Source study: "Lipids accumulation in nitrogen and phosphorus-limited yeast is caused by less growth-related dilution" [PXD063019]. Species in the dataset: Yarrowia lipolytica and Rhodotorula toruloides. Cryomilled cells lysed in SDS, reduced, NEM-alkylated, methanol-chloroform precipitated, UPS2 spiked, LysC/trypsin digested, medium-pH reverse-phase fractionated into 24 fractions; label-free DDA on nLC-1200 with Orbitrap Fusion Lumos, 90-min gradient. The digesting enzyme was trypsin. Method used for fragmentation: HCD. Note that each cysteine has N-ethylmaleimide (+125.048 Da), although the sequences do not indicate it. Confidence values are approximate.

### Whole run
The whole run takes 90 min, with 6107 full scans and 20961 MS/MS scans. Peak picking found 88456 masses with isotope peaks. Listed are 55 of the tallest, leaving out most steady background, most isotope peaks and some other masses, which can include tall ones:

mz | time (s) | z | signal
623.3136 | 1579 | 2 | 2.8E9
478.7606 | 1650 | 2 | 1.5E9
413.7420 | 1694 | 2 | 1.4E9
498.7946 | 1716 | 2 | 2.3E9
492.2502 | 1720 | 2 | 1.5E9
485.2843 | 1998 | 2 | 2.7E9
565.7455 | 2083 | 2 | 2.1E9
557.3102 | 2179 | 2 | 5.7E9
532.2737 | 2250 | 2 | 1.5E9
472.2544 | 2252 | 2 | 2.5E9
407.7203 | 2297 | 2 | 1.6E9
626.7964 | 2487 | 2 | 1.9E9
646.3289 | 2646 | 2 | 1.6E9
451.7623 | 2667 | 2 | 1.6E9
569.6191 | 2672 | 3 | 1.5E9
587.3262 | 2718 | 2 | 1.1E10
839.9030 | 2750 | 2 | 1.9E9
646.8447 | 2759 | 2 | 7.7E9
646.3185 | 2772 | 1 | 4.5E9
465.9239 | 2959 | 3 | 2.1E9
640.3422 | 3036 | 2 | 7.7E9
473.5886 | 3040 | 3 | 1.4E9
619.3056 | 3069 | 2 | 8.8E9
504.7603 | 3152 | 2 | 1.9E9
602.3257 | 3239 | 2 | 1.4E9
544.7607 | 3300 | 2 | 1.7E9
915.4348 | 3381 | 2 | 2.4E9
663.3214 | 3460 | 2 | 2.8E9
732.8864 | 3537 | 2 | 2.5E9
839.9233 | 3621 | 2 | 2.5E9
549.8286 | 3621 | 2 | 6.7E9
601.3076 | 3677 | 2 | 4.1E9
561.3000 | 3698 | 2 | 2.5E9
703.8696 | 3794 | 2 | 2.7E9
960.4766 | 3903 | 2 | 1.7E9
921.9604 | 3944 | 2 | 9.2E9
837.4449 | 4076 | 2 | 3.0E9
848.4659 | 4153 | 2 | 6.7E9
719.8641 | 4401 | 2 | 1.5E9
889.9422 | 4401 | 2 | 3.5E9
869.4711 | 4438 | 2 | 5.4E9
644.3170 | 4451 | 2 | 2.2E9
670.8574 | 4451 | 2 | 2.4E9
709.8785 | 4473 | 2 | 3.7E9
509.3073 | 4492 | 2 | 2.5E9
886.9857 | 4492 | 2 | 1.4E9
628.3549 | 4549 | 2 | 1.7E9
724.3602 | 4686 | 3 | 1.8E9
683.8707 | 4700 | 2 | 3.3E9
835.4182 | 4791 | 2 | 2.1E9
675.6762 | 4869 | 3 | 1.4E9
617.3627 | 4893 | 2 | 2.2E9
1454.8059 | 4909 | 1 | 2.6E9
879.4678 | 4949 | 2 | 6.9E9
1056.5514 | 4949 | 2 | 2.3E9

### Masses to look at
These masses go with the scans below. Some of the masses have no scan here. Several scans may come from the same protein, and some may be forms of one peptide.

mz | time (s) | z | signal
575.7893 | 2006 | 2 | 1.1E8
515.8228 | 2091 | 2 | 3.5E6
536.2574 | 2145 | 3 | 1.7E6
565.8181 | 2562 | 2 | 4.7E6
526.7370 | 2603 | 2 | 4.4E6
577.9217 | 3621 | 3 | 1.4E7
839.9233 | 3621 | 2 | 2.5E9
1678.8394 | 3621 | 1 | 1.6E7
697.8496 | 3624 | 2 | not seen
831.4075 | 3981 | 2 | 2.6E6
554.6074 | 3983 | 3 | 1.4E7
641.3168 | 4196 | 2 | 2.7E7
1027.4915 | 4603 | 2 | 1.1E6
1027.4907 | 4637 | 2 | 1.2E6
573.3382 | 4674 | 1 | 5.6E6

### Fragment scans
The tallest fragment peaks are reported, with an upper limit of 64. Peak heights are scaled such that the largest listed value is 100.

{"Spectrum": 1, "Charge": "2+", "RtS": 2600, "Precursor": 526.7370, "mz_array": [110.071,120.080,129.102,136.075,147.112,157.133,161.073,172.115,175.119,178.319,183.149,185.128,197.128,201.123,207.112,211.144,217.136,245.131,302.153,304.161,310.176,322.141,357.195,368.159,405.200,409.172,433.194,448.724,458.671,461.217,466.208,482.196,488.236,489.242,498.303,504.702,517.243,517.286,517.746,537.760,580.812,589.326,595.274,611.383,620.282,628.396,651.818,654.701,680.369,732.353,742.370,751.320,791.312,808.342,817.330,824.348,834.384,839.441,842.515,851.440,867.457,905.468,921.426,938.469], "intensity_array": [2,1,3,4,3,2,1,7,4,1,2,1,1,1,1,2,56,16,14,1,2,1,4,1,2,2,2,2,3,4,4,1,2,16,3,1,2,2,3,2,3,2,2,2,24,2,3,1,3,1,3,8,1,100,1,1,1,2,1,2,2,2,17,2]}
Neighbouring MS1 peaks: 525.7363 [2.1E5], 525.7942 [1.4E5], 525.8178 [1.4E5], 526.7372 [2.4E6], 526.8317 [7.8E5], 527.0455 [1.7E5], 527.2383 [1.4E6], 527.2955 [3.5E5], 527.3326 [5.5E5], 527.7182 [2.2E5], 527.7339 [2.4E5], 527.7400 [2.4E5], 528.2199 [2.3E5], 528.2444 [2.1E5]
Labelled peaks: {"175.119": "y1 +R", "304.161": "y2 +E", "489.242": "y4 +GQ", "620.282": "y5 +M", "751.320": "y6 +M", "808.342": "y7 +G", "921.426": "y8 +L", "461.217": "y8++", "245.131": "b2 +ML", "302.153": "b3 +G", "433.194": "b4 +M", "791.312": "y7-NH3", "217.136": "a2", "405.200": "a4"}
Suggested sequence: MLGMMGQER (almost certain, 99%)
Source protein: Uncharacterized protein (AAT19DRAFT_10988, A0A2S9ZYN1)

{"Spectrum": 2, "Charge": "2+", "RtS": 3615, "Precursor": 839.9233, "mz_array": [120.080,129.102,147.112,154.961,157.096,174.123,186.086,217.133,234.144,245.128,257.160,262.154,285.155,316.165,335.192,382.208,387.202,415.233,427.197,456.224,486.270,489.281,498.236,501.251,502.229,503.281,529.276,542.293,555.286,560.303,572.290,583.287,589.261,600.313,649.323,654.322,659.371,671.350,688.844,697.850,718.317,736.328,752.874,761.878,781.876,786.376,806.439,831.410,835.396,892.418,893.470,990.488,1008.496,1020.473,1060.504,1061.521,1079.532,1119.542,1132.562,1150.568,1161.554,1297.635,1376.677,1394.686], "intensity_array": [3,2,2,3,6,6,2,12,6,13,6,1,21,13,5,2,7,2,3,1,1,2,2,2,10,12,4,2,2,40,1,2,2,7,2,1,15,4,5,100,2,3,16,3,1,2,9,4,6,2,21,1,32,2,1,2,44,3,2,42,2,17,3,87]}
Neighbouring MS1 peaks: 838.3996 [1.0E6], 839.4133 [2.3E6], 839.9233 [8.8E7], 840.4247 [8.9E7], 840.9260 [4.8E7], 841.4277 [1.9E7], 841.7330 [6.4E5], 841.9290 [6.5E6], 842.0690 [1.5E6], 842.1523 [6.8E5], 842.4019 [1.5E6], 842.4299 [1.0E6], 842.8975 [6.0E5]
Labelled peaks: {"147.112": "y1 +K", "234.144": "y2 +S", "335.192": "y3 +T", "503.281": "y5 +PA", "560.303": "y6 +G", "659.371": "y7 +V", "806.439": "y8 +F", "893.470": "y9 +S", "1008.496": "y10 +D", "1079.532": "y11 +A", "1150.568": "y12 +A", "1297.635": "y13 +F", "649.323": "y13++", "1394.686": "y14 +P", "697.850": "y14++", "761.878": "y15++ +Q", "157.096": "b2 +VG", "285.155": "b3 +Q", "382.208": "b4 +P", "529.276": "b5 +F", "600.313": "b6 +A", "671.350": "b7 +A", "786.376": "b8 +D", "1020.473": "b10 +SF", "1119.542": "b11 +V", "542.293": "y6-H2O", "990.488": "y10-H2O", "1061.521": "y11-H2O", "1132.562": "y12-H2O", "1376.677": "y14-H2O", "688.844": "y14-H2O++", "752.874": "y15-H2O++", "781.876": "y16-NH3++", "583.287": "b6-NH3", "654.322": "b7-NH3", "129.102": "a2", "257.160": "a3", "831.410": "parent-NH3++", "186.086": "internal GQ", "217.133": "internal PF-CO", "245.128": "internal PF", "316.165": "internal PFA", "387.202": "internal PFAA", "502.229": "internal PFAAD", "589.261": "internal PFAADS", "120.080": "immonium F"}
Suggested sequence: VGQPFAADSFVGPATSK (almost certain, 99%)
Source protein: Aldehyde dehydrogenase (Rt10032_c03g1479, A0A511KAU6)

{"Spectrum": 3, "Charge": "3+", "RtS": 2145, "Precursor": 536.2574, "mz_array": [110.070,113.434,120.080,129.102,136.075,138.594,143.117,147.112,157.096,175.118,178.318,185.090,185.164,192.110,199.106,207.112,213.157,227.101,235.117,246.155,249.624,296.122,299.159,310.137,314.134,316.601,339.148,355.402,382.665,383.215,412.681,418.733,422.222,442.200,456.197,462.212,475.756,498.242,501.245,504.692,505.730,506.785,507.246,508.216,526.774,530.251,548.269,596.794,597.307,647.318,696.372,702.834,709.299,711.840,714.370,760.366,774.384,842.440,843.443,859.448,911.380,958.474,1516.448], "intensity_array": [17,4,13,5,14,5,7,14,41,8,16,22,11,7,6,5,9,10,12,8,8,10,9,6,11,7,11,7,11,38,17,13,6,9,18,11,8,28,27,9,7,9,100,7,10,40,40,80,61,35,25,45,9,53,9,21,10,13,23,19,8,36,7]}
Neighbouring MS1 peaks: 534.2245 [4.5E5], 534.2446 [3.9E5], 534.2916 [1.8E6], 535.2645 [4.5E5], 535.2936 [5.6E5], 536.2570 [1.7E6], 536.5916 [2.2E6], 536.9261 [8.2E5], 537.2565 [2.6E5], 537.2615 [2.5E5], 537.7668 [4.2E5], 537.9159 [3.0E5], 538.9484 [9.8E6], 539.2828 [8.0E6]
Labelled peaks: {"175.118": "y1 +R", "246.155": "y2 +A", "383.215": "y3 +H", "192.110": "y3++", "498.242": "y4 +D", "249.624": "y4++", "597.307": "y5 +V", "299.159": "y5++", "696.372": "y6 +V", "843.443": "y7 +F", "422.222": "y7++", "958.474": "y8 +D", "548.269": "y9++ +H", "596.794": "y10++ +P", "647.318": "y11++ +T", "711.840": "y12++ +E", "760.366": "y13++ +P", "507.246": "y13+++", "185.090": "b2 +SP", "314.134": "b3 +E", "382.665": "b7++", "911.380": "b8 +F", "456.197": "b8++", "505.730": "b9++ +V", "702.834": "y12-H2O++", "296.122": "b3-H2O", "157.096": "a2", "530.251": "parent-H2O+++", "199.106": "internal TP", "227.101": "internal PE", "235.117": "internal PH", "110.070": "immonium H", "120.080": "immonium F"}
Suggested sequence: SPETPHDFVVDHAR (almost certain, 99%)
Source protein: separase (AAT19DRAFT_12174, A0A2T0AFF9)

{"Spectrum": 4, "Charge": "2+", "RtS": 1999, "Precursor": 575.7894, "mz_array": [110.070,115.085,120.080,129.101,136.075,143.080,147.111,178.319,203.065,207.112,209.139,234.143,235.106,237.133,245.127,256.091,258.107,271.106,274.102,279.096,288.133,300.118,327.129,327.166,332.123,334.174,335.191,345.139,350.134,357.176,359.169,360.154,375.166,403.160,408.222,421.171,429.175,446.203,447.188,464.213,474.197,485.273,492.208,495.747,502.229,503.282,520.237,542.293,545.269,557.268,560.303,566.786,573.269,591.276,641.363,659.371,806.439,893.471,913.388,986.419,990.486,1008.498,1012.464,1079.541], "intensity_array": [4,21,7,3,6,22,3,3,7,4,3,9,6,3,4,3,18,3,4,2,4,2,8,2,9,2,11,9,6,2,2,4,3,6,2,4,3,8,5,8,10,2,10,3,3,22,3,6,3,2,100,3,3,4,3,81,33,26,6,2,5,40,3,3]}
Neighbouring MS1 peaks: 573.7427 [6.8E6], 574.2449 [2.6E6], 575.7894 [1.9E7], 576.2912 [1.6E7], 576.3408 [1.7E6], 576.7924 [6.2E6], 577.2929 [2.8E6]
Relative to scan 2, this peptide measures about 528.27 Da lighter. Recurring here: that scan's y3, y5, y6, y7, y8, y9, y10 and y11. Moved by the same mass: scan 2's b7 to 143.080 (b2 here), b8 to 258.107 (b3 here), b10 to 492.208 (b5 here), b11 to 591.276 (b6 here).
Labelled peaks: {"147.111": "y1 +K", "234.143": "y2 +S", "335.191": "y3 +T", "503.282": "y5 +PA", "560.303": "y6 +G", "659.371": "y7 +V", "806.439": "y8 +F", "893.471": "y9 +S", "1008.498": "y10 +D", "1079.541": "y11 +A", "143.080": "b2 +AA", "258.107": "b3 +D", "345.139": "b4 +S", "492.208": "b5 +F", "591.276": "b6 +V", "129.101": "y1-H2O", "485.273": "y5-H2O", "542.293": "y6-H2O", "641.363": "y7-H2O", "990.486": "y10-H2O", "495.747": "y10-H2O++", "327.129": "b4-H2O", "474.197": "b5-H2O", "573.269": "b6-H2O", "115.085": "a2", "464.213": "a5", "566.786": "parent-H2O++", "203.065": "internal DS", "207.112": "internal SF-CO", "235.106": "internal SF", "256.091": "internal ADS-H2O", "274.102": "internal ADS", "327.166": "internal GPAT", "332.123": "internal DSF-H2O", "334.174": "internal SFV", "350.134": "internal DSF", "357.176": "internal PATS", "421.171": "internal ADSF", "120.080": "immonium F"}
Suggested sequence: AADSFVGPATSK (almost certain, 99%)
Source protein: Aldehyde dehydrogenase (Rt10032_c03g1479, A0A511KAU6)

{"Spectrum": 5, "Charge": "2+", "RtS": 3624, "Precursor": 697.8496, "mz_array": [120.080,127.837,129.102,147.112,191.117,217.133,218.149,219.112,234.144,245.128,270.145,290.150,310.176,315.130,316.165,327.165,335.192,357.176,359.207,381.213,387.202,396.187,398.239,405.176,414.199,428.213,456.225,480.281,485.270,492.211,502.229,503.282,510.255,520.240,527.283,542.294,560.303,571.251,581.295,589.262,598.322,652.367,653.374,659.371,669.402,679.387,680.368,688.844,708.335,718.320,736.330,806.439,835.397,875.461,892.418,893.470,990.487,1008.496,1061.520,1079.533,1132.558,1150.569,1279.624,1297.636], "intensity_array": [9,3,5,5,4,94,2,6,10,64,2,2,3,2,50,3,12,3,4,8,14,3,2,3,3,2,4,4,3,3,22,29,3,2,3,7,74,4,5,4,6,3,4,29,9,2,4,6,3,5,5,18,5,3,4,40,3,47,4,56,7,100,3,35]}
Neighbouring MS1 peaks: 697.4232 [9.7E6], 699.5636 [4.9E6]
Against scan 4, this peptide measures about 244.12 Da heavier. Shared peaks include that scan's y3, y5, y6, y7, y8, y9, y10 and y11. Moved by the same mass: scan 4's b2 to 387.202 (b4 here), b3 to 502.229 (b5 here), b4 to 589.262 (b6 here), b5 to 736.330 (b7 here), b6 to 835.397 (b8 here).
Labelled peaks: {"147.112": "y1 +K", "234.144": "y2 +S", "335.192": "y3 +T", "503.282": "y5 +PA", "560.303": "y6 +G", "659.371": "y7 +V", "806.439": "y8 +F", "893.470": "y9 +S", "1008.496": "y10 +D", "1079.533": "y11 +A", "1150.569": "y12 +A", "1297.636": "y13 +F", "245.128": "b2 +PF", "316.165": "b3 +A", "387.202": "b4 +A", "502.229": "b5 +D", "589.262": "b6 +S", "736.330": "b7 +F", "835.397": "b8 +V", "892.418": "b9 +G", "129.102": "y1-H2O", "485.270": "y5-H2O", "542.294": "y6-H2O", "875.461": "y9-H2O", "990.487": "y10-H2O", "1061.520": "y11-H2O", "1132.558": "y12-H2O", "1279.624": "y13-H2O", "571.251": "b6-H2O", "718.320": "b7-H2O", "217.133": "a2", "359.207": "a4", "708.335": "a7", "688.844": "parent-H2O++", "191.117": "internal FA-CO", "219.112": "internal FA", "270.145": "internal PAT", "290.150": "internal FAA", "327.165": "internal GPAT", "357.176": "internal PATS", "405.176": "internal FAAD", "120.080": "immonium F"}
Suggested sequence: PFAADSFVGPATSK (almost certain, 99%)
Source protein: Aldehyde dehydrogenase (Rt10032_c03g1479, A0A511KAU6)

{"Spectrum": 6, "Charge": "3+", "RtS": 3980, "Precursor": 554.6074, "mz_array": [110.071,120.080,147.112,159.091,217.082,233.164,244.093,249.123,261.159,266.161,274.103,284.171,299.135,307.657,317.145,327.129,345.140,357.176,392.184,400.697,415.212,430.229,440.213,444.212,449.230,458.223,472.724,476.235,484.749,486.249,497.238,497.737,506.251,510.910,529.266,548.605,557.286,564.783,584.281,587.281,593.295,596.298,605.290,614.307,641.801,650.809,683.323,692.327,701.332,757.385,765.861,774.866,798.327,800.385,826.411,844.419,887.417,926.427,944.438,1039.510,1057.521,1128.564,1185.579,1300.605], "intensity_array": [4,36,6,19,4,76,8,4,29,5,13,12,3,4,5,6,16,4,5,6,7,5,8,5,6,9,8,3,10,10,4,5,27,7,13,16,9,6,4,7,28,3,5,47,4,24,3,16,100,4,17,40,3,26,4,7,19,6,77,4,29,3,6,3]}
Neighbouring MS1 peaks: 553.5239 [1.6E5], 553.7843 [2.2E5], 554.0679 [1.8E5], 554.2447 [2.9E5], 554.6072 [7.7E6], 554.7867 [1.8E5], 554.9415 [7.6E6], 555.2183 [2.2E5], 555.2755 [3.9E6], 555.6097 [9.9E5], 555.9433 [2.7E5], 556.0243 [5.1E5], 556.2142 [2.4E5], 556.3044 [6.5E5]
Labelled peaks: {"147.112": "y1 +K", "284.171": "y2 +H", "415.212": "y3 +M", "486.249": "y4 +A", "557.286": "y5 +A", "614.307": "y6 +G", "307.657": "y6++", "800.385": "y7 +W", "400.697": "y7++", "887.417": "y8 +S", "444.212": "y8++", "944.438": "y9 +G", "472.724": "y9++", "1057.521": "y10 +L", "529.266": "y10++", "1128.564": "y11 +A", "564.783": "y11++", "1185.579": "y12 +G", "593.295": "y12++", "1300.605": "y13 +D", "650.809": "y13++", "701.332": "y14++ +T", "774.866": "y15++ +F", "261.159": "b2 +IF", "605.290": "b6", "266.161": "y2-H2O", "392.184": "y7-NH3++", "926.427": "y9-H2O", "1039.510": "y10-H2O", "641.801": "y13-H2O++", "692.327": "y14-H2O++", "765.861": "y15-H2O++", "587.281": "b6-H2O", "757.385": "b8-H2O", "844.419": "b9-H2O", "233.164": "a2", "548.605": "parent-H2O+++", "217.082": "internal TD", "244.093": "internal DGA", "249.123": "internal FT", "274.103": "internal TDG", "345.140": "internal TDGA", "357.176": "internal DGAL", "110.071": "immonium H", "120.080": "immonium F", "159.091": "immonium W"}
Suggested sequence: IFTDGALGSWGAAMHK (almost certain, 99%)
Source protein: BY PROTMAP: gi|472582460|gb|EMS20146.1| amidohydrolase family protein [Rhodosporidium toruloides NP11] gi|647402412|emb|CDR48666.1| RHTO0S19e01992g1_1 [Rhodosporidium toruloides] (FGENESH: predicted gene_13.230, A0A0K3CLK1)

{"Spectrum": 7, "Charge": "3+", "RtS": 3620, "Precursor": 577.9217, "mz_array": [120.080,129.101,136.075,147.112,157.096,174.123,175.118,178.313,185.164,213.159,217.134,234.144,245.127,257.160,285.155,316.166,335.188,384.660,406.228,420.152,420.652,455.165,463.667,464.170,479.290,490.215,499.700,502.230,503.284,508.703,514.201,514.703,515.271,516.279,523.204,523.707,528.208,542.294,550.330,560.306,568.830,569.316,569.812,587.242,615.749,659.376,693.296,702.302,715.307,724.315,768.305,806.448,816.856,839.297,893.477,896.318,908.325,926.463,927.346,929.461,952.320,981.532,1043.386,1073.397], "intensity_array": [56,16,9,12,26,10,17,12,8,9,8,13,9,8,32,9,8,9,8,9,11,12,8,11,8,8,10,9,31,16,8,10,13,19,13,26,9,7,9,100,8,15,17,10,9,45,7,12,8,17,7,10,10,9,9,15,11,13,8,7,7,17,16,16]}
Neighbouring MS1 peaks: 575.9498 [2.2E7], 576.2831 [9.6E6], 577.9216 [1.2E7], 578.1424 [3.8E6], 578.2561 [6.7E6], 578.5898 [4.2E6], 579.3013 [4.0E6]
Against scan 2, this peptide measures about 52.91 Da heavier. The peaks in common include scan 2's y1, y2, y3, y5, y6, y7, y8 and y9. Shifted by that mass, divided by the ion's charge: scan 2's b8 to 839.297, b10 to 1073.397, y14++ to 724.315.
Labelled peaks: {"147.112": "y1 +K", "234.144": "y2 +S", "335.188": "y3 +T", "406.228": "y4 +A", "503.284": "y5 +P", "560.306": "y6 +G", "659.376": "y7 +V", "806.448": "y8 +F", "893.477": "y9 +S", "724.315": "y14++", "816.856": "y16++ +GQ", "157.096": "b2 +VG", "285.155": "b3 +Q", "839.297": "b8", "1073.397": "b10 +SF", "542.294": "y6-H2O", "1043.386": "y10-H2O", "715.307": "y14-H2O++", "908.325": "b9-H2O", "129.101": "a2", "257.160": "a3", "316.166": "internal PFA", "120.080": "immonium F"}
Suggested sequence: VGQPFAADSFVGPATSK plus an iron(III) ion in place of three protons (+52.911 Da), site not determined (highly likely, 90%)
Source protein: Aldehyde dehydrogenase (Rt10032_c03g1479, A0A511KAU6)

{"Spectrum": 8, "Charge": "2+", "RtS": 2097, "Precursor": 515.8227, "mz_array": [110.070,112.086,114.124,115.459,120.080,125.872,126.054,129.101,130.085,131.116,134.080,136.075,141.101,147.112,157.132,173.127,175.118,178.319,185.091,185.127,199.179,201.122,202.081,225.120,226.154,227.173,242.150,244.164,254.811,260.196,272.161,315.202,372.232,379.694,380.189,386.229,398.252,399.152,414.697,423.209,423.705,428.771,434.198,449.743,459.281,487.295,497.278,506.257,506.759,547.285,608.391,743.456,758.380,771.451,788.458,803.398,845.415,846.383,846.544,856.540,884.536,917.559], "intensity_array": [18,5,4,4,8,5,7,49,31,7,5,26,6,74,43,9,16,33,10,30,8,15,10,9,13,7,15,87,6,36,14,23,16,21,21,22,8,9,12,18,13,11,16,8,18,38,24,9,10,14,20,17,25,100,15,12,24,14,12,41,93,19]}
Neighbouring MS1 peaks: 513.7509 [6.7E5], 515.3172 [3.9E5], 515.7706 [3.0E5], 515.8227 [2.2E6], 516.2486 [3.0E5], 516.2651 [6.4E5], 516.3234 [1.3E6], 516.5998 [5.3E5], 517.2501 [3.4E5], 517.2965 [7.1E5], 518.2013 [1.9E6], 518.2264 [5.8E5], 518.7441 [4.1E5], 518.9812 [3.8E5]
Labelled peaks: {"147.112": "y1 +K", "260.196": "y2 +L", "917.559": "y8", "459.281": "y8++", "185.127": "b2 +LA", "242.150": "b3 +G", "398.252": "b4 +R", "608.391": "b6 +PI", "771.451": "b7 +Y", "386.229": "b7++", "884.536": "b8 +L", "129.101": "y1-H2O", "130.085": "y1-NH3", "157.132": "a2", "743.456": "a7", "856.540": "a8", "112.086": "immonium R-NH3", "136.075": "immonium Y"}
Suggested sequence: LAGRPIYLK (highly likely, 90%)
Source protein: BY PROTMAP: gi|472582460|gb|EMS20146.1| amidohydrolase family protein [Rhodosporidium toruloides NP11] gi|647402412|emb|CDR48666.1| RHTO0S19e01992g1_1 [Rhodosporidium toruloides] (FGENESH: predicted gene_13.230, A0A0K3CLK1)

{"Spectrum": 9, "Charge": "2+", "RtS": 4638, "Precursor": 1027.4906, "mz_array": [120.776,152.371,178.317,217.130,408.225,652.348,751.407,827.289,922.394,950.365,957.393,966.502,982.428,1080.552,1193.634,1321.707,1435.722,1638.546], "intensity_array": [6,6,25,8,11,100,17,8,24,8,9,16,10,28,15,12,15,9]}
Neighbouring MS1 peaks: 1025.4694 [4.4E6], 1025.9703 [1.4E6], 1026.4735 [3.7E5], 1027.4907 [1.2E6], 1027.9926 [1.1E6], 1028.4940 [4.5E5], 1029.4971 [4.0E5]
Labelled peaks: {"408.225": "y4", "652.348": "y6 +PF", "751.407": "y7 +V", "966.502": "y9 +SQ", "1080.552": "y10 +N", "1193.634": "y11 +L", "1321.707": "y12 +Q", "1435.722": "y13 +N"}
Suggested sequence: LNCYNQLNSQVPFGGFK (almost certain, 99%)
Source protein: Aldehyde dehydrogenase (Rt10032_c03g1479, A0A511KAU6)

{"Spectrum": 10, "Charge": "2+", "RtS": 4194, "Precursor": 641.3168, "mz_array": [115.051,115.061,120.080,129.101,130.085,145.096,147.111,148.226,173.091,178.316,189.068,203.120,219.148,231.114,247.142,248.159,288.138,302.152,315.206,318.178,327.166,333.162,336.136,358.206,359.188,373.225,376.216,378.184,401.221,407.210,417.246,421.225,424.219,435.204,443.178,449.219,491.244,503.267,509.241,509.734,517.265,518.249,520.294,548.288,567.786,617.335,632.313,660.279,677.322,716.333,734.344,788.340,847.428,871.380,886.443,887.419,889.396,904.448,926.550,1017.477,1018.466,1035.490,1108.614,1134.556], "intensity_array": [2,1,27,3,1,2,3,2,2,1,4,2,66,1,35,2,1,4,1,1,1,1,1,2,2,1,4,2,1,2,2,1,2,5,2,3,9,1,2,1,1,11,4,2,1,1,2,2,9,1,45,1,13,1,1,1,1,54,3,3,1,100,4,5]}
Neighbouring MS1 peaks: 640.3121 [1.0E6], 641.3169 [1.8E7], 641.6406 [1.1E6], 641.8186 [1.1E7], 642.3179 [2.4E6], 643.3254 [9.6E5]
Labelled peaks: {"147.111": "y1 +K", "248.159": "y2 +T", "376.216": "y3 +Q", "491.244": "y4 +D", "677.322": "y5 +W", "734.344": "y6 +G", "847.428": "y7 +L", "424.219": "y7++", "904.448": "y8 +G", "1035.490": "y9 +M", "518.249": "y9++", "1134.556": "y10 +V", "567.786": "y10++", "247.142": "b2 +FV", "378.184": "b3 +M", "435.204": "b4 +G", "548.288": "b5 +L", "129.101": "y1-H2O", "130.085": "y1-NH3", "358.206": "y3-H2O", "359.188": "y3-NH3", "716.333": "y6-H2O", "886.443": "y8-H2O", "887.419": "y8-NH3", "1017.477": "y9-H2O", "1018.466": "y9-NH3", "509.241": "y9-H2O++", "509.734": "y9-NH3++", "219.148": "a2", "407.210": "a4", "520.294": "a5", "632.313": "parent-H2O++", "189.068": "internal MG", "203.120": "internal VM-CO", "231.114": "internal VM", "288.138": "internal VMG", "302.152": "internal MGL", "401.221": "internal VMGL", "120.080": "immonium F"}
Suggested sequence: FVMGLGWDQTK (almost certain, 99%)
Source protein: BY PROTMAP: gi|472582460|gb|EMS20146.1| amidohydrolase family protein [Rhodosporidium toruloides NP11] gi|647402412|emb|CDR48666.1| RHTO0S19e01992g1_1 [Rhodosporidium toruloides] (FGENESH: predicted gene_13.230, A0A0K3CLK1)

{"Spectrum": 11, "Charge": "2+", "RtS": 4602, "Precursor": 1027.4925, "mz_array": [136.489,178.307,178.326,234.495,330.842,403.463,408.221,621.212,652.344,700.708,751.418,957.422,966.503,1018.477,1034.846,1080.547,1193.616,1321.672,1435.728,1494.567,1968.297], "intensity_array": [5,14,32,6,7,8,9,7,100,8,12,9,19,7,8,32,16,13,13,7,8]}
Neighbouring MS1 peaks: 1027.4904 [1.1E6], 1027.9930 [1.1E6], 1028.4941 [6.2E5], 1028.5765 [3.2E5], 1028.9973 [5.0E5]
Same precursor as scan 9. Recurring here: scan 9's y4, y6, y7, y9, y10, y11 and y13.
Labelled peaks: {"408.221": "y4", "652.344": "y6 +PF", "751.418": "y7 +V", "966.503": "y9 +SQ", "1080.547": "y10 +N", "1193.616": "y11 +L", "1321.672": "y12 +Q", "1435.728": "y13 +N", "957.422": "b7-NH3", "1018.477": "parent-H2O++"}
Suggested sequence: LNCYNQLNSQVPFGGFK (almost certain, 99%)
Source protein: Aldehyde dehydrogenase (Rt10032_c03g1479, A0A511KAU6)

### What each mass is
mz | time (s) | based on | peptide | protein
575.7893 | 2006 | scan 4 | AADSFVGPATSK | Aldehyde dehydrogenase (A0A511KAU6)
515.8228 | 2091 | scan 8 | LAGRPIYLK | BY PROTMAP: gi|472582460|gb|EMS20146.1| amidohydrolase family protein [Rhodosporidium toruloides NP11] gi|647402412|emb|CDR48666.1| RHTO0S19e01992g1_1 [Rhodosporidium toruloides] (A0A0K3CLK1)
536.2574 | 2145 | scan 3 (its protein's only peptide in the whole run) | SPETPHDFVVDHAR | separase (A0A2T0AFF9) (rests on one peptide)
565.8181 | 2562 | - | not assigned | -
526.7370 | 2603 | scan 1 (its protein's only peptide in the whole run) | MLGMMGQER | Uncharacterized protein (A0A2S9ZYN1) (rests on one peptide)
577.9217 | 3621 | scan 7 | VGQPFAADSFVGPATSK with an iron(III) ion in place of three protons (+52.911 Da) (unlocalised) | Aldehyde dehydrogenase (A0A511KAU6)
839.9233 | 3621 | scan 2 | VGQPFAADSFVGPATSK | Aldehyde dehydrogenase (A0A511KAU6)
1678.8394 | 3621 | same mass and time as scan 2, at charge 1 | VGQPFAADSFVGPATSK | Aldehyde dehydrogenase (A0A511KAU6)
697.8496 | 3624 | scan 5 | PFAADSFVGPATSK | Aldehyde dehydrogenase (A0A511KAU6)
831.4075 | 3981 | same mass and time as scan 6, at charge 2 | IFTDGALGSWGAAMHK | BY PROTMAP: gi|472582460|gb|EMS20146.1| amidohydrolase family protein [Rhodosporidium toruloides NP11] gi|647402412|emb|CDR48666.1| RHTO0S19e01992g1_1 [Rhodosporidium toruloides] (A0A0K3CLK1)
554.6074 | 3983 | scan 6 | IFTDGALGSWGAAMHK | BY PROTMAP: gi|472582460|gb|EMS20146.1| amidohydrolase family protein [Rhodosporidium toruloides NP11] gi|647402412|emb|CDR48666.1| RHTO0S19e01992g1_1 [Rhodosporidium toruloides] (A0A0K3CLK1)
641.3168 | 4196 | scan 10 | FVMGLGWDQTK | BY PROTMAP: gi|472582460|gb|EMS20146.1| amidohydrolase family protein [Rhodosporidium toruloides NP11] gi|647402412|emb|CDR48666.1| RHTO0S19e01992g1_1 [Rhodosporidium toruloides] (A0A0K3CLK1)
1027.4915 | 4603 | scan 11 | LNCYNQLNSQVPFGGFK | Aldehyde dehydrogenase (A0A511KAU6)
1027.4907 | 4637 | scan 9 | LNCYNQLNSQVPFGGFK | Aldehyde dehydrogenase (A0A511KAU6)
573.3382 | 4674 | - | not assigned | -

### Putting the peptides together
- Scans 2, 4, 5, 7, 9 and 11: 4 peptides of Aldehyde dehydrogenase (Rt10032_c03g1479, A0A511KAU6). These scans cover residues 333-349 and 455-471 of its 503 residues.
- Scans 6, 8 and 10: 3 peptides of BY PROTMAP: gi|472582460|gb|EMS20146.1| amidohydrolase family protein [Rhodosporidium toruloides NP11] gi|647402412|emb|CDR48666.1| RHTO0S19e01992g1_1 [Rhodosporidium toruloides] (FGENESH: predicted gene_13.230, A0A0K3CLK1). These scans cover residues 193-203, 223-231 and 373-388 of its 660 residues.